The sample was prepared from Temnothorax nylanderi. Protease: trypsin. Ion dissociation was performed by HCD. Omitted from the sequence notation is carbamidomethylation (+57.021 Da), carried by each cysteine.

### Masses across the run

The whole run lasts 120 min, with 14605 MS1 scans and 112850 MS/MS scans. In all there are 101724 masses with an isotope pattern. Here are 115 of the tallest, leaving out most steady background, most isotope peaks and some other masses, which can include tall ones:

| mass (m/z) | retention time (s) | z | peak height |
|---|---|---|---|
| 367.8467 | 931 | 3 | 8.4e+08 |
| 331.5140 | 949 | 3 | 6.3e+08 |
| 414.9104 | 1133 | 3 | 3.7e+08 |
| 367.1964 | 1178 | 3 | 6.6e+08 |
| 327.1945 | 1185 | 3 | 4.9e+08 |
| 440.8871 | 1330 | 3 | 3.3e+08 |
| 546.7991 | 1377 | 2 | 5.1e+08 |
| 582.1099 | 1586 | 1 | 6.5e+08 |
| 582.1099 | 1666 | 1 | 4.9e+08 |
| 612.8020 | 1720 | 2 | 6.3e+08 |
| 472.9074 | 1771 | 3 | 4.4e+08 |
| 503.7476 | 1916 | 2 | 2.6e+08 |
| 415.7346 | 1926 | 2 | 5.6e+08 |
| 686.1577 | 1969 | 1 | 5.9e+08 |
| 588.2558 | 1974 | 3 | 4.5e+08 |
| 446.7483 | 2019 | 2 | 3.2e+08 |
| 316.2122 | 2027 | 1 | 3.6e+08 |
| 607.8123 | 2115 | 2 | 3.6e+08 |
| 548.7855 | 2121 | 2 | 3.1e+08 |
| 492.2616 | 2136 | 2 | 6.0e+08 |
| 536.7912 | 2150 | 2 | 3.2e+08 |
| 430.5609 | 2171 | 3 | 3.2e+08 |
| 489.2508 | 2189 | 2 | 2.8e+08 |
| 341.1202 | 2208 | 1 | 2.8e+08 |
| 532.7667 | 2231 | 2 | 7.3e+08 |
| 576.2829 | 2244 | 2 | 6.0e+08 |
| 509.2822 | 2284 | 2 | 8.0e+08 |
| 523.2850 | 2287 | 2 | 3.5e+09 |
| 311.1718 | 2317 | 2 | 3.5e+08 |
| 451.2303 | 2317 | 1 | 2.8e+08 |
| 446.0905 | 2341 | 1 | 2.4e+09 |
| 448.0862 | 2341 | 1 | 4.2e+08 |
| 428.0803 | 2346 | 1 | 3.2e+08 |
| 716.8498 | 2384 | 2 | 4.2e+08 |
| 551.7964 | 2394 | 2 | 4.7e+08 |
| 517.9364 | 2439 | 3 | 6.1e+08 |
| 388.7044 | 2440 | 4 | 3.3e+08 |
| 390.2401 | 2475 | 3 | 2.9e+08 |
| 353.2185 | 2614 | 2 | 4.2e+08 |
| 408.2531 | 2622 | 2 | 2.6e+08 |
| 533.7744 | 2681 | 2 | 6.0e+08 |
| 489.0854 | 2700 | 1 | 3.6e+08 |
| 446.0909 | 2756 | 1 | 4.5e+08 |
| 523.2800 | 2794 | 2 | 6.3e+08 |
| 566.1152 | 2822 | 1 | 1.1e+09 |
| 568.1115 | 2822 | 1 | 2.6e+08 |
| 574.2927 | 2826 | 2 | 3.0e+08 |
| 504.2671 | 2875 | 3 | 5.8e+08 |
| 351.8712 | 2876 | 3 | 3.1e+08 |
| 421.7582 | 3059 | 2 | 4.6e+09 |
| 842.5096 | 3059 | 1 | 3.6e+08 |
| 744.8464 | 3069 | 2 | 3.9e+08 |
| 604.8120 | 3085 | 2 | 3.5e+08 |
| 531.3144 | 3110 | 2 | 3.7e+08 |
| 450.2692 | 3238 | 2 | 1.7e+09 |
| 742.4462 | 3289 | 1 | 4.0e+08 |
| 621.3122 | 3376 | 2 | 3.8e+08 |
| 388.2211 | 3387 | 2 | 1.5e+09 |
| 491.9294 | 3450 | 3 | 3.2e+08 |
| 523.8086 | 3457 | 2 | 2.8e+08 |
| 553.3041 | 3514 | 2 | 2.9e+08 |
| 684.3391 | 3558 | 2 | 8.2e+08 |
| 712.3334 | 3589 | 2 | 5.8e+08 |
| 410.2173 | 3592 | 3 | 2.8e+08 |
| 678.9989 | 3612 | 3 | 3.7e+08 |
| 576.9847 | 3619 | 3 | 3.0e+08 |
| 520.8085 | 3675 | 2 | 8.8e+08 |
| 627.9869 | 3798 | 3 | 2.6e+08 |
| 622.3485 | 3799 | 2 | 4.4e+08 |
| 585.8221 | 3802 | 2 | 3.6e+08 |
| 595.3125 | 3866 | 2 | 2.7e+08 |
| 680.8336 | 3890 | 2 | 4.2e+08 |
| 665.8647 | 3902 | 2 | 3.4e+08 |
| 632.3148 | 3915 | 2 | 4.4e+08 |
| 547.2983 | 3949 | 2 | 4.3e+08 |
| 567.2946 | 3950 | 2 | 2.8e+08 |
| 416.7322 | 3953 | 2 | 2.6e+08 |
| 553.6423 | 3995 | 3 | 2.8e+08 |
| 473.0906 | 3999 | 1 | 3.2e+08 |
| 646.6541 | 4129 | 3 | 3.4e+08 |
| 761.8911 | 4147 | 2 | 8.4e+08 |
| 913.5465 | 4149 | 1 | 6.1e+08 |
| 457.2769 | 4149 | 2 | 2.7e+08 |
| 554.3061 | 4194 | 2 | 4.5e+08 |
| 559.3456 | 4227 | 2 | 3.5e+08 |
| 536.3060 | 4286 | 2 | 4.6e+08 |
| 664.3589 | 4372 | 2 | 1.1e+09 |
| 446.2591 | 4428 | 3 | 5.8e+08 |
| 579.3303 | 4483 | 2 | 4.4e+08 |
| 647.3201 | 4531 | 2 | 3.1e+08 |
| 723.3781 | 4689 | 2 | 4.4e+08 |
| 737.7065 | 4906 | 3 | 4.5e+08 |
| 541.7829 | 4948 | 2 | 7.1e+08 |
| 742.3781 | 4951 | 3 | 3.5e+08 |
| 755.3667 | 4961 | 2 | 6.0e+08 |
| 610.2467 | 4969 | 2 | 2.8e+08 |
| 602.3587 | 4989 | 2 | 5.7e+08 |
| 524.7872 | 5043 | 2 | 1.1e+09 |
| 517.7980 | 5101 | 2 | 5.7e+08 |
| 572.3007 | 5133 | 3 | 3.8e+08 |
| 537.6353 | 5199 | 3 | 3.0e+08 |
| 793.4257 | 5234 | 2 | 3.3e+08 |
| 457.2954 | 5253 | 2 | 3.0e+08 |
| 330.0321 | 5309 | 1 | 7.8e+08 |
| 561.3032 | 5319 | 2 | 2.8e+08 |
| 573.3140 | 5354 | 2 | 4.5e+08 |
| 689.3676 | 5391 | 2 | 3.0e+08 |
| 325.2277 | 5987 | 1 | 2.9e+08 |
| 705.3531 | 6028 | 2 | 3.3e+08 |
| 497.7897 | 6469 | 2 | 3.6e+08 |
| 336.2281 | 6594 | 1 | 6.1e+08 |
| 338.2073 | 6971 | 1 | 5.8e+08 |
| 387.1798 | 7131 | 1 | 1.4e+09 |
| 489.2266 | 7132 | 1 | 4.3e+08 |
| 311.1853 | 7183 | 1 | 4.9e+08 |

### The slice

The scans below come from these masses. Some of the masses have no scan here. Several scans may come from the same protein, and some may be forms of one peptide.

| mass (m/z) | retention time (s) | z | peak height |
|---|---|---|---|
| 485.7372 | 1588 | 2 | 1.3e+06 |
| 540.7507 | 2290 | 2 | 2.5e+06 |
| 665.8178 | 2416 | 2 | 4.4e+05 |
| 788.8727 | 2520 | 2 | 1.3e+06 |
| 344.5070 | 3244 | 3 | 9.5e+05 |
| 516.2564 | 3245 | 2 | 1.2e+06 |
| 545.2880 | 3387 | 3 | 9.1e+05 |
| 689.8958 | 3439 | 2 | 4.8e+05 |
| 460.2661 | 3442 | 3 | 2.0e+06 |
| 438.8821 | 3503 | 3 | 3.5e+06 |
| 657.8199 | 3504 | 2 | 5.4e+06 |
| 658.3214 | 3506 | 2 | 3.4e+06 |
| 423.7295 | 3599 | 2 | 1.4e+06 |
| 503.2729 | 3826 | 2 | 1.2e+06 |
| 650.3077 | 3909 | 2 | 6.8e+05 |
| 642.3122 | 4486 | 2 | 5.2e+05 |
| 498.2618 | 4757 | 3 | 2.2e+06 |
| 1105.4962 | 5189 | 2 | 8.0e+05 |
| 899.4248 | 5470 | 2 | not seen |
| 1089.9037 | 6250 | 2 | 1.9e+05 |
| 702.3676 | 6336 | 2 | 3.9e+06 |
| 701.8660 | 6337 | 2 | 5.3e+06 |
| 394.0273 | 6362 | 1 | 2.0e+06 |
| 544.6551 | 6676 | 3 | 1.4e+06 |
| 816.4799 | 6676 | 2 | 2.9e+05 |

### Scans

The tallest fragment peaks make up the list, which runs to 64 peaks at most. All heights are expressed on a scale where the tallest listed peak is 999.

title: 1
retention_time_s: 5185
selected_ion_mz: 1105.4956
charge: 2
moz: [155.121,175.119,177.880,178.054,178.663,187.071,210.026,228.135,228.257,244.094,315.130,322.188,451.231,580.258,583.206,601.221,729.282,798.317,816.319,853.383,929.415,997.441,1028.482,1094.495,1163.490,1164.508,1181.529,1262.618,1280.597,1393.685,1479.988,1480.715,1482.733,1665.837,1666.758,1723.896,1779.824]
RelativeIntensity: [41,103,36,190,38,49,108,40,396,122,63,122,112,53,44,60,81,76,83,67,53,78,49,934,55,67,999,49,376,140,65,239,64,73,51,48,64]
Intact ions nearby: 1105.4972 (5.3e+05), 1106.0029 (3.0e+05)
Top hit: DAGADGGGQSLVSPGSCLEEFR as its M+1 isotope 0.99
From: Collagen IV NC1 domain-containing protein (DBV15_06807, A0A4S2KHL5, Temnothorax longispinosus)
Fragment matches: 175.119 (y1); 187.071 (b2); 244.094 (b3); 315.130 (b4); 322.188 (y2); 451.231 (y3); 583.206 (b8-H2O); 601.221 (b8); 729.282 (b9); 816.319 (b10); 853.383 (y6); 997.441 (y8); 1094.495 (y9); 1164.508 (y10-NH3); 1181.529 (y10); 1280.597 (y11); 1393.685 (y12); 1480.715 (y13); 1779.824 (y17)

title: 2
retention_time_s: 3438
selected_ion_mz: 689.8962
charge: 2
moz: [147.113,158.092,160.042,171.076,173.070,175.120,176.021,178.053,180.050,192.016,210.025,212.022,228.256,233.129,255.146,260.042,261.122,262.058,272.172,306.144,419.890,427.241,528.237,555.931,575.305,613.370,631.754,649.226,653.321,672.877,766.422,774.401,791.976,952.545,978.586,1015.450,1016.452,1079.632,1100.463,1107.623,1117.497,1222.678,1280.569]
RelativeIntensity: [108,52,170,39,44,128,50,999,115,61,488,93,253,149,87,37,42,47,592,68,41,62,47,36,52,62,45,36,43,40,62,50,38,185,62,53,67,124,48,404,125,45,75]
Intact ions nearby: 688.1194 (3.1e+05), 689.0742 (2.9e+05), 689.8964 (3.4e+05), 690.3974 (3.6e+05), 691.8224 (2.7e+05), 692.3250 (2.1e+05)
Top hit: VNGRPLELVEPR 0.90
From: Small ribosomal subunit protein uS9 (LOC112468913, A0A6J1RN30, Temnothorax curvispinosus)
Fragment matches: 158.092 (y1-NH3); 175.120 (y1); 255.146 (y2-NH3); 272.172 (y2); 427.241 (b4); 613.370 (y5); 766.422 (b7); 952.545 (y8); 978.586 (b9); 1107.623 (b10)

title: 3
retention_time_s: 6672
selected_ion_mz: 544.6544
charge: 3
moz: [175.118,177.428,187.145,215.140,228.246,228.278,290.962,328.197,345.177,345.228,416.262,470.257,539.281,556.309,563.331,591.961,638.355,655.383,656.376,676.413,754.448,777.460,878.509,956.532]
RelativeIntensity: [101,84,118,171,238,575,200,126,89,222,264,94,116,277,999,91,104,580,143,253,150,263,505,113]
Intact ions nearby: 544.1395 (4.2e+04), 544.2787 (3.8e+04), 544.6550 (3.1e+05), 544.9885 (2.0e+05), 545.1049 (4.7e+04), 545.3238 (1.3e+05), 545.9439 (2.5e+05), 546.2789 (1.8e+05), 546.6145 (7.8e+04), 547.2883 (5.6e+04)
Top hit: KDIAQVVTTLFALGR 0.99
From: Calponin (DBV15_01745, A0A4V3SAY4, Temnothorax longispinosus)
Fragment matches: 175.118 (y1); 187.145 (int(TL-CO)); 215.140 (int(TL)); 328.197 (b6^2); 345.228 (y3); 416.262 (y4); 470.257 (b9-NH3^2); 539.281 (b5-NH3); 556.309 (b5); 563.331 (y5); 638.355 (b6-NH3); 655.383 (b6); 676.413 (y6); 754.448 (b7); 777.460 (y7); 878.509 (y8); 956.532 (b9)

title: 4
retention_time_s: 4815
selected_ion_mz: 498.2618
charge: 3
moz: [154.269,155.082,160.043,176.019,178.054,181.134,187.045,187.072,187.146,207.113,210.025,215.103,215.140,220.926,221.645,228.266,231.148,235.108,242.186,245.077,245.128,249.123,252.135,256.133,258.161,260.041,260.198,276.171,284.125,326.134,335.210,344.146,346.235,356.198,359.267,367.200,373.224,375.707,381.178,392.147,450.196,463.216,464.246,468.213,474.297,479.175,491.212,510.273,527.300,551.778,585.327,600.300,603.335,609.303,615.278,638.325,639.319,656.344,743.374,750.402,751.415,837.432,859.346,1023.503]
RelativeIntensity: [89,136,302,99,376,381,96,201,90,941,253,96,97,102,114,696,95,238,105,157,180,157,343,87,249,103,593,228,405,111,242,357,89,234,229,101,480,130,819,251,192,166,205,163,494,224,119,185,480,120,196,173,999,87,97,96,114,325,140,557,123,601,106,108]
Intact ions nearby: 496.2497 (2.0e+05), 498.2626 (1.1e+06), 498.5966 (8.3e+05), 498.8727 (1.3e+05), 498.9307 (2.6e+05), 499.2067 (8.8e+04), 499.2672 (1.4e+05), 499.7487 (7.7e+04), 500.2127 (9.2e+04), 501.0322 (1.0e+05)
Top hit: KFPPGESFEDVLK 0.99
From: Calponin (DBV15_01745, A0A4V3SAY4, Temnothorax longispinosus)
Fragment matches: 155.082 (int(PG)); 187.072 (int(GE)); 207.113 (int(SF-CO)); 215.103 (int(DV)); 235.108 (int(SF)); 242.186 (y2-H2O); 245.077 (int(ED)); 245.128 (int(FP)); 252.135 (int(PPG)); 258.161 (b2-H2O); 260.198 (y2); 276.171 (b2); 284.125 (int(PGE)); 326.134 (int(EDV-H2O)); 344.146 (int(EDV)); 356.198 (b3-NH3); 359.267 (y3); 373.224 (b3); 375.707 (y6^2); 381.178 (int(PPGE)); 392.147 (int(FED)); 468.213 (int(PPGES)); 474.297 (y4); 479.175 (int(SFED)); 491.212 (int(FEDV)); 510.273 (b5-NH3); 527.300 (b5); 551.778 (y10-H2O^2); 585.327 (y5-H2O); 600.300 (y11-H2O^2); 603.335 (y5); 609.303 (y11^2); 615.278 (int(PPGESF)); 638.325 (b6-H2O); 639.319 (b6-NH3); 656.344 (b6); 743.374 (b7); 750.402 (y6); 837.432 (y7); 1023.503 (y9)

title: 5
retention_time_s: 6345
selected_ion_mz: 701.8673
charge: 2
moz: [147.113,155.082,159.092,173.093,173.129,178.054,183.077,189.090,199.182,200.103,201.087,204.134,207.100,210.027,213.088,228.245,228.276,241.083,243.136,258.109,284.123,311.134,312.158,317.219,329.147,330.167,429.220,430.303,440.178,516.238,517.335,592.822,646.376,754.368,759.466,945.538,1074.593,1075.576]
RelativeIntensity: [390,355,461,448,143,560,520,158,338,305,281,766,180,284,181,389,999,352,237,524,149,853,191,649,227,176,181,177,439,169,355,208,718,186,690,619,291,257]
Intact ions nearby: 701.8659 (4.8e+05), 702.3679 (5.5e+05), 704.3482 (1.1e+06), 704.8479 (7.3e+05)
Top hit: EAQEWIESILGK 0.99
From: Calponin (DBV15_01745, A0A4V3SAY4, Temnothorax longispinosus)
Fragment matches: 147.113 (y1); 159.092 (imm. W); 173.093 (a2); 183.077 (b2-H2O); 200.103 (int(AQ)); 201.087 (b2); 204.134 (y2); 243.136 (int(IE)); 258.109 (int(QE)); 311.134 (b3-H2O); 312.158 (int(IES-H2O)); 317.219 (y3); 329.147 (b3); 330.167 (int(IES)); 430.303 (y4); 440.178 (b4-H2O); 517.335 (y5); 592.822 (y10-H2O^2); 646.376 (y6); 759.466 (y7); 945.538 (y8); 1074.593 (y9)

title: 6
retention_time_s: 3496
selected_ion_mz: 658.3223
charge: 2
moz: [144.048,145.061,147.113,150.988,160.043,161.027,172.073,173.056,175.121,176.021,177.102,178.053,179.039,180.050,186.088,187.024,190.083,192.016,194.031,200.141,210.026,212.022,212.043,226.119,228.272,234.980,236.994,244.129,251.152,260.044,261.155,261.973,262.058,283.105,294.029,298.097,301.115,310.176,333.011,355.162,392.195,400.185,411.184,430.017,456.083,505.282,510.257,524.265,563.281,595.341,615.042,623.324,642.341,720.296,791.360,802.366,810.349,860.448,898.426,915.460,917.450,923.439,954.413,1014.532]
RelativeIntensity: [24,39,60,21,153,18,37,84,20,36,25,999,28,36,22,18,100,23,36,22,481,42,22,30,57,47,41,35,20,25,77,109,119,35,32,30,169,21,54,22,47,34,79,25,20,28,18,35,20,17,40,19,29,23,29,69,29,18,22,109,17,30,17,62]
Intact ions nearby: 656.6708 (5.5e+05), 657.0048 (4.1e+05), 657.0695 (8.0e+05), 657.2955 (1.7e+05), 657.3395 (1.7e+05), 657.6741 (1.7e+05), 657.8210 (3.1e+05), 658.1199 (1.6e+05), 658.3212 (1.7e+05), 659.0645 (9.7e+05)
Top hit: DGQVLCHLMNK as its M+1 isotope 0.99
From: Calponin (DBV15_01745, A0A4V3SAY4, Temnothorax longispinosus)
Fragment matches: 145.061 (a2); 147.113 (y1); 173.056 (b2); 244.129 (y2-NH3); 261.155 (y2); 283.105 (b3-H2O); 301.115 (b3); 392.195 (y3); 400.185 (b4); 411.184 (int(LCH)); 505.282 (y4); 524.265 (int(LCHL)); 563.281 (y9-NH3^2); 642.341 (y5); 802.366 (y6); 810.349 (b7); 898.426 (y7-NH3); 915.460 (y7); 923.439 (b8); 1014.532 (y8)

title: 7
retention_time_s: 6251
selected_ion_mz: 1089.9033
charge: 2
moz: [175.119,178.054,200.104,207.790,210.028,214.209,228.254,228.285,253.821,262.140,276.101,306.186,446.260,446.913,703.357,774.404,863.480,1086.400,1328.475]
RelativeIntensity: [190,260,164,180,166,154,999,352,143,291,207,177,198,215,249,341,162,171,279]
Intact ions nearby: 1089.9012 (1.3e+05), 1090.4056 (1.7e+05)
Top hit: unidentified

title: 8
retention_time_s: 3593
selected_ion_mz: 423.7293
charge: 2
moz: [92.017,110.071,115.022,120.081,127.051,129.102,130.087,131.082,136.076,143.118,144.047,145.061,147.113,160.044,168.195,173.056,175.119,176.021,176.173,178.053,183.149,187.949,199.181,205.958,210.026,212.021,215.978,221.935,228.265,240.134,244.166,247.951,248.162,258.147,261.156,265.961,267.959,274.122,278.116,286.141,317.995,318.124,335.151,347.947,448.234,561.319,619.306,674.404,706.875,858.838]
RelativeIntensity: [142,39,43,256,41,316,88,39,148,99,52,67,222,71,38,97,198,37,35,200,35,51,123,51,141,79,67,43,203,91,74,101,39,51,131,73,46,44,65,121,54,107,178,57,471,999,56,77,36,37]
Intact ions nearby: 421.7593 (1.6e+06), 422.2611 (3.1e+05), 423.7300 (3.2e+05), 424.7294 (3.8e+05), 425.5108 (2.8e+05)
Top hit: DGILLCR 0.98
From: Transgelin (LOC112464510, A0A6J1R3B0, Temnothorax curvispinosus)
Fragment matches: 145.061 (a2); 173.056 (b2); 175.119 (y1); 258.147 (a3); 286.141 (b3); 318.124 (y2-NH3); 335.151 (y2); 448.234 (y3); 561.319 (y4); 674.404 (y5)

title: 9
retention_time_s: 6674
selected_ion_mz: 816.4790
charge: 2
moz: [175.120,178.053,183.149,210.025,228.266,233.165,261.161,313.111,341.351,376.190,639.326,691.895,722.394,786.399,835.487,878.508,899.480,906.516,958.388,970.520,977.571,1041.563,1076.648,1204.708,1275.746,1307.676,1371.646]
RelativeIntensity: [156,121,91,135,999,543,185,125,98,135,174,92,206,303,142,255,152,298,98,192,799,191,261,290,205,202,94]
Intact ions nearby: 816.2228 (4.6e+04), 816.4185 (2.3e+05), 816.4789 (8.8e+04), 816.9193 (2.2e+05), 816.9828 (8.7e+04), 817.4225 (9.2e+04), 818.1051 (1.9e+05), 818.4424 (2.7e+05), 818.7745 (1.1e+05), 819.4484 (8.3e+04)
Top hit: KDIAQVVTTLFALGR 0.90
From: Calponin (DBV15_01745, A0A4V3SAY4, Temnothorax longispinosus)
Fragment matches: 175.120 (y1); 691.895 (b13-H2O^2); 878.508 (y8); 977.571 (y9); 1076.648 (y10); 1204.708 (y11); 1275.746 (y12)

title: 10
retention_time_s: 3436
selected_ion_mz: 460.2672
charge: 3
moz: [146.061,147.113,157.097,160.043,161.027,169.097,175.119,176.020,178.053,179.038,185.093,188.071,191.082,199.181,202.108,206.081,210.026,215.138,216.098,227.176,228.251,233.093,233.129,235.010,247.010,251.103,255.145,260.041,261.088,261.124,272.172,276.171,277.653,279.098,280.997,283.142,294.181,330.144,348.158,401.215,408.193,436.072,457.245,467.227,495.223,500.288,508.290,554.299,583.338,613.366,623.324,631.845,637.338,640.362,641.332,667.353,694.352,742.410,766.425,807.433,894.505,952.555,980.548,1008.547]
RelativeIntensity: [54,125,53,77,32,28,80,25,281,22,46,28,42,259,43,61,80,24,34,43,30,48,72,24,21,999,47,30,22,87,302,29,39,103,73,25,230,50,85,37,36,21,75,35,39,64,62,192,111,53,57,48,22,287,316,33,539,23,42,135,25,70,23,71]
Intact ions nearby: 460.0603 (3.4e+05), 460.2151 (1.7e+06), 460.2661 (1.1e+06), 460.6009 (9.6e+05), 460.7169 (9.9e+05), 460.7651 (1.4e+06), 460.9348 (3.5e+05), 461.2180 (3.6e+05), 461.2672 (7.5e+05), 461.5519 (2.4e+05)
Same neutral mass as scan 2, at another charge and at about the same time. The peaks in common include that scan's b7, y1, y2, y5 and y8.
Top hit: VNGRPLELVEPR 0.99
From: Small ribosomal subunit protein uS9 (LOC112468913, A0A6J1RN30, Temnothorax curvispinosus)
Fragment matches: 175.119 (y1); 255.145 (y2-NH3); 272.172 (y2); 401.215 (y3); 500.288 (y4); 583.338 (y10^2); 613.366 (y5); 631.845 (y11-NH3^2); 640.362 (y11^2); 742.410 (y6); 766.425 (b7); 952.555 (y8)

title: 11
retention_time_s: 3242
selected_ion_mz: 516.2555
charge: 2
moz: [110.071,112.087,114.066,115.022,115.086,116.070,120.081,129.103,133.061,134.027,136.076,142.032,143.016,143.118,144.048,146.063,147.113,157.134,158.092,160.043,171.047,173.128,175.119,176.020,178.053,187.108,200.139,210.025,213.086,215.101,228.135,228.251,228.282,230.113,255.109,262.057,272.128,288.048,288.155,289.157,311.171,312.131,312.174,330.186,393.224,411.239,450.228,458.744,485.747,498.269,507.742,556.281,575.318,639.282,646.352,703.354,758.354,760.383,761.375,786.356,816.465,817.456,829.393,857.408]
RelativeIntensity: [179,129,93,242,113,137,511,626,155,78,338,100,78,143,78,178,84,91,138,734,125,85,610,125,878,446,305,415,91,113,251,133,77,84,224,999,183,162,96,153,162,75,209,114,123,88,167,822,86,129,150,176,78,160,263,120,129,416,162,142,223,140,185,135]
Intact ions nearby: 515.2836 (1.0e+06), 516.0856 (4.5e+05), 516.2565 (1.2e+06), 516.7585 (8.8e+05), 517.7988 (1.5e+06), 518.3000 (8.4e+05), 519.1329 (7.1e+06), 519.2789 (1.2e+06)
Top hit: DRGFYFAR 0.99
From: Collagen IV NC1 domain-containing protein (DBV15_06807, A0A4S2KHL5, Temnothorax longispinosus)
Fragment matches: 112.087 (imm. R-NH3); 120.081 (imm. F); 136.076 (imm. Y); 158.092 (y1-NH3); 175.119 (y1); 255.109 (b2-NH3); 312.131 (b3-NH3); 393.224 (y3); 450.228 (y7-NH3^2); 458.744 (y7^2); 507.742 (precursor-NH3^2); 556.281 (y4); 639.282 (b5); 703.354 (y5); 760.383 (y6); 786.356 (b6)

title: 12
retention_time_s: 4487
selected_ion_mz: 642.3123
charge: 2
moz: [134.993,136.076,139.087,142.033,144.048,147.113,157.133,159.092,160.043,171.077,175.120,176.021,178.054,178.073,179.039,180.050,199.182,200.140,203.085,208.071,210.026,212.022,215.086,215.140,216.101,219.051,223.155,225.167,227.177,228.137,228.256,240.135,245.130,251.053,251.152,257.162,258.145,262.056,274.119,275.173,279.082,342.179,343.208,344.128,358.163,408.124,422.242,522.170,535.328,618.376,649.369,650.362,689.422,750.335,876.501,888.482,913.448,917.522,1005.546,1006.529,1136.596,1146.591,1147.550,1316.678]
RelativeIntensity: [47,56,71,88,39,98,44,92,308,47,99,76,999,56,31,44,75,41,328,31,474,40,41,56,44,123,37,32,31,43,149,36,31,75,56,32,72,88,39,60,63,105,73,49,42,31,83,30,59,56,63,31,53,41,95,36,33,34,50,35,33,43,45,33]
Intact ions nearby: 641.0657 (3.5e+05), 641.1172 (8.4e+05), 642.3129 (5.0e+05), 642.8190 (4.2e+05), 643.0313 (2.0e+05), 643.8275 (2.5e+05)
Top hit: M[Oxidation]MENINLFQK 0.60 / MM[Oxidation]ENINLFQK 0.30
The peaks do not settle the modification site.
From: Calponin (DBV15_01745, A0A4V3SAY4, Temnothorax longispinosus)
Fragment matches (best match): 147.113 (y1); 215.086 (b2-CH4SO); 257.162 (y2-H2O); 258.145 (y2-NH3); 275.173 (y2); 279.082 (b2); 344.128 (b3-CH4SO); 408.124 (b3); 422.242 (y3); 522.170 (b4); 535.328 (y4); 649.369 (y5); 876.501 (y7); 1005.546 (y8); 1136.596 (y9)

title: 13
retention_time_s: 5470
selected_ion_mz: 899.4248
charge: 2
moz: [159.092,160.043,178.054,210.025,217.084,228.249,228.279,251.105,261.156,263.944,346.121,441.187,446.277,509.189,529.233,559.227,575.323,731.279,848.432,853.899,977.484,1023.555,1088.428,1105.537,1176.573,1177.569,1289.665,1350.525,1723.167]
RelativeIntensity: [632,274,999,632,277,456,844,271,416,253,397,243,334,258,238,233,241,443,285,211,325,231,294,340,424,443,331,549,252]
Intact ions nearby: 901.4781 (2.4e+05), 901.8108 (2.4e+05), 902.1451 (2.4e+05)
Top hit: YSEELAQECLEWIK 0.99
From: Transgelin (LOC112464510, A0A6J1R3B0, Temnothorax curvispinosus)
Fragment matches: 159.092 (imm. W); 251.105 (b2); 446.277 (y3); 509.189 (b4); 575.323 (y4); 848.432 (y6); 977.484 (y7); 1105.537 (y8); 1176.573 (y9); 1177.569 (y9 iso1); 1289.665 (y10)

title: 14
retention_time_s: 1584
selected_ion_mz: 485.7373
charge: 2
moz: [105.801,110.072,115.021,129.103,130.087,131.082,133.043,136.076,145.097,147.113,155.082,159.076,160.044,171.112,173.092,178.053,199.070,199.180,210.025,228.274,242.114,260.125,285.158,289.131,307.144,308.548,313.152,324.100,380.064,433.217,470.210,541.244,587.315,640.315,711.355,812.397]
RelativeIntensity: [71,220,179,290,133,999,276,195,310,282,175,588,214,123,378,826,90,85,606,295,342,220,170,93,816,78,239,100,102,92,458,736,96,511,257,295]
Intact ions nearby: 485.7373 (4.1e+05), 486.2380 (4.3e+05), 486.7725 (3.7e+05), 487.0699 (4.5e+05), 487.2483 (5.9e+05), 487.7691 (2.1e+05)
Top hit: SATAVAYCK 0.99
From: Small ribosomal subunit protein uS9 (LOC112468913, A0A6J1RN30, Temnothorax curvispinosus)
Fragment matches: 129.103 (y1-H2O); 130.087 (y1-NH3); 131.082 (a2); 133.043 (imm. C(cam)); 136.076 (imm. Y); 145.097 (int(AT-CO)); 147.113 (y1); 155.082 (int(AT-H2O)); 159.076 (b2); 171.112 (int(AV)); 173.092 (int(AT)); 242.114 (b3-H2O); 260.125 (b3); 307.144 (y2); 313.152 (b4-H2O); 324.100 (int(YC)); 433.217 (y8-H2O^2); 470.210 (y3); 541.244 (y4); 640.315 (y5); 711.355 (y6); 812.397 (y7)

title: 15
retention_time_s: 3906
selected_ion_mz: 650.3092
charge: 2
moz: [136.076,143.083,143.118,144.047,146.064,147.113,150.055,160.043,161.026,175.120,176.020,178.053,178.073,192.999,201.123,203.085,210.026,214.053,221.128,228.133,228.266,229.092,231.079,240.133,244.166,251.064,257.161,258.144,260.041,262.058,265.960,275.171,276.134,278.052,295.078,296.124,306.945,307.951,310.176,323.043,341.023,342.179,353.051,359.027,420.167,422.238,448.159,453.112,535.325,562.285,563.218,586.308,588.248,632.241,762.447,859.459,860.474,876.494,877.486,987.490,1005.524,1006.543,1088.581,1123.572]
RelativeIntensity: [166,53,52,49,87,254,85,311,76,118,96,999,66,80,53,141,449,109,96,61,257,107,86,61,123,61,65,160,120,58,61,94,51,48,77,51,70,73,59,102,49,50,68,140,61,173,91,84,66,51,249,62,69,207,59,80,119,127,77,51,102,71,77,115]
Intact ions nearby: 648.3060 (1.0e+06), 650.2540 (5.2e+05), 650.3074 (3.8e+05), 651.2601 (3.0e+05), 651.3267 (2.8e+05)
Top hit: M[Oxidation]M[Oxidation]ENINLFQK 0.99
From: Calponin (DBV15_01745, A0A4V3SAY4, Temnothorax longispinosus)
Fragment matches: 147.113 (y1); 231.079 (b2-CH4SO); 257.161 (y2-H2O); 258.144 (y2-NH3); 275.171 (y2); 295.078 (b2); 422.238 (y3); 535.325 (y4); 762.447 (y6); 859.459 (y7-NH3); 876.494 (y7); 1005.524 (y8)

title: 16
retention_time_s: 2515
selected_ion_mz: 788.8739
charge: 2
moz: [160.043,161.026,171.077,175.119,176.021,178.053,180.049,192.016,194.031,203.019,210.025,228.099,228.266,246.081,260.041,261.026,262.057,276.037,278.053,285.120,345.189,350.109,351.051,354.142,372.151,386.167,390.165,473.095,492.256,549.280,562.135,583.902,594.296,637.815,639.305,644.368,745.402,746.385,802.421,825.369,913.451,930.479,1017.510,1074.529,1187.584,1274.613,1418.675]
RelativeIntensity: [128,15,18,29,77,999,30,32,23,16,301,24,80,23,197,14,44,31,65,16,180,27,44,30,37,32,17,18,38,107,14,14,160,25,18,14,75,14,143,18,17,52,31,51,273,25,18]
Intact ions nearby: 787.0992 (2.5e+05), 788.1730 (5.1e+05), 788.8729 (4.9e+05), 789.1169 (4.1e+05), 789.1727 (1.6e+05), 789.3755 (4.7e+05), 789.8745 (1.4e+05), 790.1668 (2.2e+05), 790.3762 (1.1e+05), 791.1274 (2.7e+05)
Top hit: GTSGSP[Oxidation]GSQGPVGFP[Oxidation]GR 0.75
From: Collagen IV NC1 domain-containing protein (DBV15_06807, A0A4S2KHL5, Temnothorax longispinosus), if the peptide is right
Fragment matches: 175.119 (y1); 228.099 (b3-H2O); 285.120 (b4-H2O); 345.189 (y3); 372.151 (b5-H2O); 386.167 (int(P[Oxidation]GSQ)); 390.165 (b5); 492.256 (y4); 549.280 (y5); 594.296 (y12^2); 637.815 (y13^2); 745.402 (y7); 802.421 (y8); 913.451 (y9-NH3); 930.479 (y9); 1017.510 (y10); 1074.529 (y11); 1187.584 (y12); 1274.613 (y13); 1418.675 (y15)

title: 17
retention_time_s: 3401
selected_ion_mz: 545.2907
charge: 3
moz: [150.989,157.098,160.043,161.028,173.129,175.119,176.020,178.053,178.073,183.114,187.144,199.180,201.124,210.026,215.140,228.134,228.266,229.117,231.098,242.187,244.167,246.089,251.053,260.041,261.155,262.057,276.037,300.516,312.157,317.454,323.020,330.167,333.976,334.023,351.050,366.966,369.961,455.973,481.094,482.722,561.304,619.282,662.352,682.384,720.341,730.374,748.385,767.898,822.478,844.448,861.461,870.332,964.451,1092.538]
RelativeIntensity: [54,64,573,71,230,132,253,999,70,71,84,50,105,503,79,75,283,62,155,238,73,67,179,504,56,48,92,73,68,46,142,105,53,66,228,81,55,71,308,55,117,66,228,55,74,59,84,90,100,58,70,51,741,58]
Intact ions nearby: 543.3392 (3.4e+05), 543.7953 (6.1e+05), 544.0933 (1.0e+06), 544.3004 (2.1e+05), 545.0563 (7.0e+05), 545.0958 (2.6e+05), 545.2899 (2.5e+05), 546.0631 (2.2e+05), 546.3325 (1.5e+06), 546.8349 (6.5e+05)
Top hit: VTEVLKPFTSNNER 0.99
From: Collagen IV NC1 domain-containing protein (DBV15_06807, A0A4S2KHL5, Temnothorax longispinosus)
Fragment matches: 173.129 (a2); 175.119 (y1); 183.114 (b2-H2O); 201.124 (b2); 312.157 (b3-H2O); 330.167 (b3); 619.282 (y5); 730.374 (b13^2); 767.898 (y13^2); 964.451 (y8); 1092.538 (y9)

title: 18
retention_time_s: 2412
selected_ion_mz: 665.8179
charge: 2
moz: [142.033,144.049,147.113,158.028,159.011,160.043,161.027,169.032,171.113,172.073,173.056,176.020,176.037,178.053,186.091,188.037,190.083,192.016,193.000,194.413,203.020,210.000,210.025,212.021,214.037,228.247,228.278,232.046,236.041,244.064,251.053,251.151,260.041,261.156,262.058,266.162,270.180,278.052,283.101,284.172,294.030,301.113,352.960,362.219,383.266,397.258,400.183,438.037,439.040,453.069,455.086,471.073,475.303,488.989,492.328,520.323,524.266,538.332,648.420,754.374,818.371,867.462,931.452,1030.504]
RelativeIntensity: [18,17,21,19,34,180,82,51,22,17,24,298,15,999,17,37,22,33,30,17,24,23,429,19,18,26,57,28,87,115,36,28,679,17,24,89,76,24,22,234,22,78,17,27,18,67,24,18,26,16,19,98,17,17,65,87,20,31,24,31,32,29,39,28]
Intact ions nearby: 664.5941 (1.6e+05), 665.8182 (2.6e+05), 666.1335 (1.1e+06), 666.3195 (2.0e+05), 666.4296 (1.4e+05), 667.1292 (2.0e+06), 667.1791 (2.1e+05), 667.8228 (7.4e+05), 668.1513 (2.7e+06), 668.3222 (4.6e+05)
Top hit: DGQVLCHLM[Oxidation]NK 0.90
From: Calponin (DBV15_01745, A0A4V3SAY4, Temnothorax longispinosus)
Fragment matches: 147.113 (y1); 173.056 (b2); 261.156 (y2); 283.101 (b3-H2O); 301.113 (b3); 400.183 (b4); 818.371 (y6); 931.452 (y7)

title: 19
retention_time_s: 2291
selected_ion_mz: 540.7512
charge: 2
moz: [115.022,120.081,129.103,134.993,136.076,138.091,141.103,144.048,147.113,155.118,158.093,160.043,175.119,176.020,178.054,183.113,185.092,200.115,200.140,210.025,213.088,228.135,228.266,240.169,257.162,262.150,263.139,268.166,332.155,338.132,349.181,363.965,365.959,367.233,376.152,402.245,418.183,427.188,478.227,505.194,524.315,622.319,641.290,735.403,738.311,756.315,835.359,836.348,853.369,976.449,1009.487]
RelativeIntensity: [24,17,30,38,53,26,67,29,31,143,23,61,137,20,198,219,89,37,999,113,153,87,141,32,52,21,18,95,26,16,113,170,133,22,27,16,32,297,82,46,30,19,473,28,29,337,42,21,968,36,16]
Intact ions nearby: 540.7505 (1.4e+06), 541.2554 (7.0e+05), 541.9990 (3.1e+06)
Top hit: NLPDYESSR 0.99
From: Collagen IV NC1 domain-containing protein (DBV15_06807, A0A4S2KHL5, Temnothorax longispinosus)
Fragment matches: 136.076 (imm. Y); 158.093 (y1-NH3); 175.119 (y1); 185.092 (int(PD-CO)); 200.140 (a2); 213.088 (int(PD)); 228.135 (b2); 262.150 (y2); 332.155 (y3-NH3); 349.181 (y3); 376.152 (int(PDY)); 418.183 (y7-H2O^2); 427.188 (y7^2); 478.227 (y4); 505.194 (int(PDYE)); 641.290 (y5); 738.311 (y6-H2O); 756.315 (y6); 835.359 (y7-H2O); 836.348 (y7-NH3); 853.369 (y7)

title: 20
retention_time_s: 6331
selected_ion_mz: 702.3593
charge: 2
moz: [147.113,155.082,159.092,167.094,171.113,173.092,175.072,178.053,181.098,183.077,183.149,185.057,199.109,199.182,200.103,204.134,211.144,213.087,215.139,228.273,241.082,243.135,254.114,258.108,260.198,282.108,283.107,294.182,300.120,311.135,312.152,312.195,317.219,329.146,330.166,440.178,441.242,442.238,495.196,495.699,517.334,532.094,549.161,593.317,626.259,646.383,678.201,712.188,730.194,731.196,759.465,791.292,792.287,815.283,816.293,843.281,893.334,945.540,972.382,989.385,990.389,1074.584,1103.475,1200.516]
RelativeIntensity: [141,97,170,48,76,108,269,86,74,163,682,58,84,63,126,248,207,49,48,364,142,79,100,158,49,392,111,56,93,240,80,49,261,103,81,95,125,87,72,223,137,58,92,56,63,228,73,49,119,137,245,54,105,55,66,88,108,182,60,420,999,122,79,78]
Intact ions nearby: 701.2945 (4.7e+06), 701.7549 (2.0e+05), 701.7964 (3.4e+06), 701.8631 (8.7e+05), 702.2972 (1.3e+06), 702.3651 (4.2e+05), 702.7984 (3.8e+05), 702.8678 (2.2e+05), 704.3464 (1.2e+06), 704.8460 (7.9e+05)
Top hit: EAQEWIESILGK as its M+1 isotope 0.90
From: Calponin (DBV15_01745, A0A4V3SAY4, Temnothorax longispinosus)
Fragment matches: 147.113 (y1); 159.092 (imm. W); 173.092 (a2); 183.077 (b2-H2O); 204.134 (y2); 311.135 (b3-H2O); 317.219 (y3); 329.146 (b3); 330.166 (int(IES)); 440.178 (b4-H2O); 517.334 (y5); 593.317 (y10-NH3^2); 626.259 (b5-H2O); 646.383 (y6); 759.465 (y7); 945.540 (y8); 1074.584 (y9)

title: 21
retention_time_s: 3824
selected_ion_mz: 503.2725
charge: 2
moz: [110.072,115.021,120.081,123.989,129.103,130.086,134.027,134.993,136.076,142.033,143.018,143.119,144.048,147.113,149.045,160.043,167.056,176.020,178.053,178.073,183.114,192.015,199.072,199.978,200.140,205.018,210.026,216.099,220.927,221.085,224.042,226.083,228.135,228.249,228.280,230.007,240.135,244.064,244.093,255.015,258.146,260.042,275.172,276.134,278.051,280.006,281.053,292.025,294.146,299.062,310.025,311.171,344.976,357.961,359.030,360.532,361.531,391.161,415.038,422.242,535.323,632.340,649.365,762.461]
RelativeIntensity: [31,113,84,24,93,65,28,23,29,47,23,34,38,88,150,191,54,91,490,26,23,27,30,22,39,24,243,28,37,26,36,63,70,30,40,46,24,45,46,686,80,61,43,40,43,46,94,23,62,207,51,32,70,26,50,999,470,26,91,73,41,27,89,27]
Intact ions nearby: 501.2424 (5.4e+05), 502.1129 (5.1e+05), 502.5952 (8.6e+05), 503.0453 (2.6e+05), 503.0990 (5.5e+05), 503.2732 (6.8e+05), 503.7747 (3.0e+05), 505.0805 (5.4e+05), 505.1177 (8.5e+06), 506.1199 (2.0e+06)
Against scan 15, the neutral mass is about 294.07 Da lighter. The peaks in common include scan 15's y1, y2, y3, y4 and y6.
Top hit: ENINLFQK 0.90
From: Calponin (DBV15_01745, A0A4V3SAY4, Temnothorax longispinosus)
Fragment matches: 120.081 (imm. F); 129.103 (y1-H2O); 130.086 (y1-NH3); 147.113 (y1); 216.099 (a2); 226.083 (b2-H2O); 244.093 (b2); 258.146 (y2-NH3); 275.172 (y2); 422.242 (y3); 535.323 (y4); 632.340 (y5-NH3); 649.365 (y5); 762.461 (y6)

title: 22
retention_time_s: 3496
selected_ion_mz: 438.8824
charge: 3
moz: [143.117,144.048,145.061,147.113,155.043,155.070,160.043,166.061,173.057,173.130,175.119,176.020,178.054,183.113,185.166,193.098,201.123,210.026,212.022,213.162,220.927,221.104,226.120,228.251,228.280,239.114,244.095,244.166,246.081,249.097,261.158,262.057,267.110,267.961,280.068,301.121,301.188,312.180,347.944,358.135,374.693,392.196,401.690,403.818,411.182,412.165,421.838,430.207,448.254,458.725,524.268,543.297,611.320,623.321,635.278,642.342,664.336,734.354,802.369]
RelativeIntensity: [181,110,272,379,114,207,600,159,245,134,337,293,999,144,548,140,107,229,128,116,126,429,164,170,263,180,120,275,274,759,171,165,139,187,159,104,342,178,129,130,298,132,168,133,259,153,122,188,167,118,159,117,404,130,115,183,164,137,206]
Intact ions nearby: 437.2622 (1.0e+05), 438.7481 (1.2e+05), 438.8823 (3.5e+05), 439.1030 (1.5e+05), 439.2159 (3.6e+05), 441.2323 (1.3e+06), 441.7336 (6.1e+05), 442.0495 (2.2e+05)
Against scan 18, this peptide measures about 16.00 Da lighter. Recurring here: scan 18's b2, y1 and y2. Moved by the same mass: scan 18's y6 to 802.369.
Top hit: DGQVLCHLMNK 0.90
From: Calponin (DBV15_01745, A0A4V3SAY4, Temnothorax longispinosus)
Fragment matches: 145.061 (a2); 147.113 (y1); 155.043 (b2-H2O); 173.057 (b2); 261.158 (y2); 392.196 (y3); 401.690 (y6^2); 642.342 (y5); 802.369 (y6)

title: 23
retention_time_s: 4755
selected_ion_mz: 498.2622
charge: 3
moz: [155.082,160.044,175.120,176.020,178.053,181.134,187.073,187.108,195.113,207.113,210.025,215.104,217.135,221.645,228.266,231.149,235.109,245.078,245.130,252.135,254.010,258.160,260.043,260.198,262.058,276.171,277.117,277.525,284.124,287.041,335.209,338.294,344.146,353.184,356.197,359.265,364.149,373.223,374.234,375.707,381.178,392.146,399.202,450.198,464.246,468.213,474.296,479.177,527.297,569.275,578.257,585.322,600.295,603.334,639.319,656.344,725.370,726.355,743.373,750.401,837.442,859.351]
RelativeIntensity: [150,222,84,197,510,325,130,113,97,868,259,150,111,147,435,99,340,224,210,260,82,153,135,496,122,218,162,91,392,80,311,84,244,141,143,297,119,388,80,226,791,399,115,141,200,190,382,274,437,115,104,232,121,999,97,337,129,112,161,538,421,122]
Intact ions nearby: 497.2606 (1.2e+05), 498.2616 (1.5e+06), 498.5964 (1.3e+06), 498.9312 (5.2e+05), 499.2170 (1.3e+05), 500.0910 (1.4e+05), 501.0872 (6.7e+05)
The same precursor as scan 4. Shared peaks include scan 4's b7, y2, y3, y4, y5, y6, y6^2 and y7.
Top hit: KFPPGESFEDVLK 0.99
From: Calponin (DBV15_01745, A0A4V3SAY4, Temnothorax longispinosus)
Fragment matches: 252.135 (int(PPG)); 258.160 (b2-H2O); 260.198 (y2); 276.171 (b2); 284.124 (int(PGE)); 344.146 (int(EDV)); 356.197 (b3-NH3); 359.265 (y3); 364.149 (int(ESF)); 373.223 (b3); 375.707 (y6^2); 381.178 (int(PPGE)); 392.146 (int(FED)); 399.202 (int(FPPG)); 474.296 (y4); 479.177 (int(SFED)); 527.297 (b5); 585.322 (y5-H2O); 600.295 (y11-H2O^2); 603.334 (y5); 639.319 (b6-NH3); 656.344 (b6); 725.370 (b7-H2O); 726.355 (b7-NH3); 743.373 (b7); 750.401 (y6); 837.442 (y7)

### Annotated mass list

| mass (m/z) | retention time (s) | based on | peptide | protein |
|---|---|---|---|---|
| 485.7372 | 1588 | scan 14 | SATAVAYCK | Small ribosomal subunit protein uS9 (A0A6J1RN30) |
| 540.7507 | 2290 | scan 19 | NLPDYESSR | Collagen IV NC1 domain-containing protein (A0A4S2KHL5) |
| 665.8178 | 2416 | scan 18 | DGQVLCHLM[Oxidation]NK | Calponin (A0A4V3SAY4) |
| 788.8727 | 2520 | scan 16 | GTSGSP[Oxidation]GSQGPVGFP[Oxidation]GR (uncertain) | Collagen IV NC1 domain-containing protein (A0A4S2KHL5), if the peptide is right |
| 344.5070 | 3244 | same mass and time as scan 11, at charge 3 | DRGFYFAR | Collagen IV NC1 domain-containing protein (A0A4S2KHL5) |
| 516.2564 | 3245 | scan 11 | DRGFYFAR | Collagen IV NC1 domain-containing protein (A0A4S2KHL5) |
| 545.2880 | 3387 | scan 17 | VTEVLKPFTSNNER | Collagen IV NC1 domain-containing protein (A0A4S2KHL5) |
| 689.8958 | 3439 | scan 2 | VNGRPLELVEPR | Small ribosomal subunit protein uS9 (A0A6J1RN30) |
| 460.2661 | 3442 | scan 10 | VNGRPLELVEPR | Small ribosomal subunit protein uS9 (A0A6J1RN30) |
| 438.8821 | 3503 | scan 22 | DGQVLCHLMNK | Calponin (A0A4V3SAY4) |
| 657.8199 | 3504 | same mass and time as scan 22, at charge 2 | DGQVLCHLMNK | Calponin (A0A4V3SAY4) |
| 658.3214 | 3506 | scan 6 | DGQVLCHLMNK as its M+1 isotope | Calponin (A0A4V3SAY4) |
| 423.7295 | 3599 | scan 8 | DGILLCR | Transgelin (A0A6J1R3B0) |
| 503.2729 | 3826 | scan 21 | ENINLFQK | Calponin (A0A4V3SAY4) |
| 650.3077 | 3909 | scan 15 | M[Oxidation]M[Oxidation]ENINLFQK | Calponin (A0A4V3SAY4) |
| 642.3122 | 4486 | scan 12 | M[Oxidation]MENINLFQK (site uncertain) | Calponin (A0A4V3SAY4) |
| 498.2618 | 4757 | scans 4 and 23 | KFPPGESFEDVLK | Calponin (A0A4V3SAY4) |
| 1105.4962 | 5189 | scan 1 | DAGADGGGQSLVSPGSCLEEFR as its M+1 isotope | Collagen IV NC1 domain-containing protein (A0A4S2KHL5) |
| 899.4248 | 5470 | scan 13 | YSEELAQECLEWIK | Transgelin (A0A6J1R3B0) |
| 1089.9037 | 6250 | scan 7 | not assigned | - |
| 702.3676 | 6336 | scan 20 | EAQEWIESILGK as its M+1 isotope | Calponin (A0A4V3SAY4) |
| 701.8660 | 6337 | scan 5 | EAQEWIESILGK | Calponin (A0A4V3SAY4) |
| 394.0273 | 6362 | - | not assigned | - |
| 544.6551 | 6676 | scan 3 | KDIAQVVTTLFALGR | Calponin (A0A4V3SAY4) |
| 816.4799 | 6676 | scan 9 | KDIAQVVTTLFALGR | Calponin (A0A4V3SAY4) |

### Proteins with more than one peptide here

- Scans 1, 11, 17 and 19: 4 peptides of Collagen IV NC1 domain-containing protein (DBV15_06807, A0A4S2KHL5, Temnothorax longispinosus). These scans cover residues 1431-1438, 1576-1597, 1657-1670 and 1688-1696 of its 1737 residues. Scan 16 may belong here too.
- Scans 2, 10 and 14: 2 peptides of Small ribosomal subunit protein uS9 (LOC112468913, A0A6J1RN30, Temnothorax curvispinosus). These scans cover residues 26-34 and 42-53 of its 154 residues.
- Scans 3, 4, 5, 6, 9, 12, 15, 18, 20, 21, 22 and 23: 6 peptides of Calponin (DBV15_01745, A0A4V3SAY4, Temnothorax longispinosus). These scans cover residues 78-113, 131-140 and 162-176 of its 262 residues.
- Scans 8 and 13: 2 peptides of Transgelin (LOC112464510, A0A6J1R3B0, Temnothorax curvispinosus). These scans cover residues 23-36 and 58-64 of its 188 residues.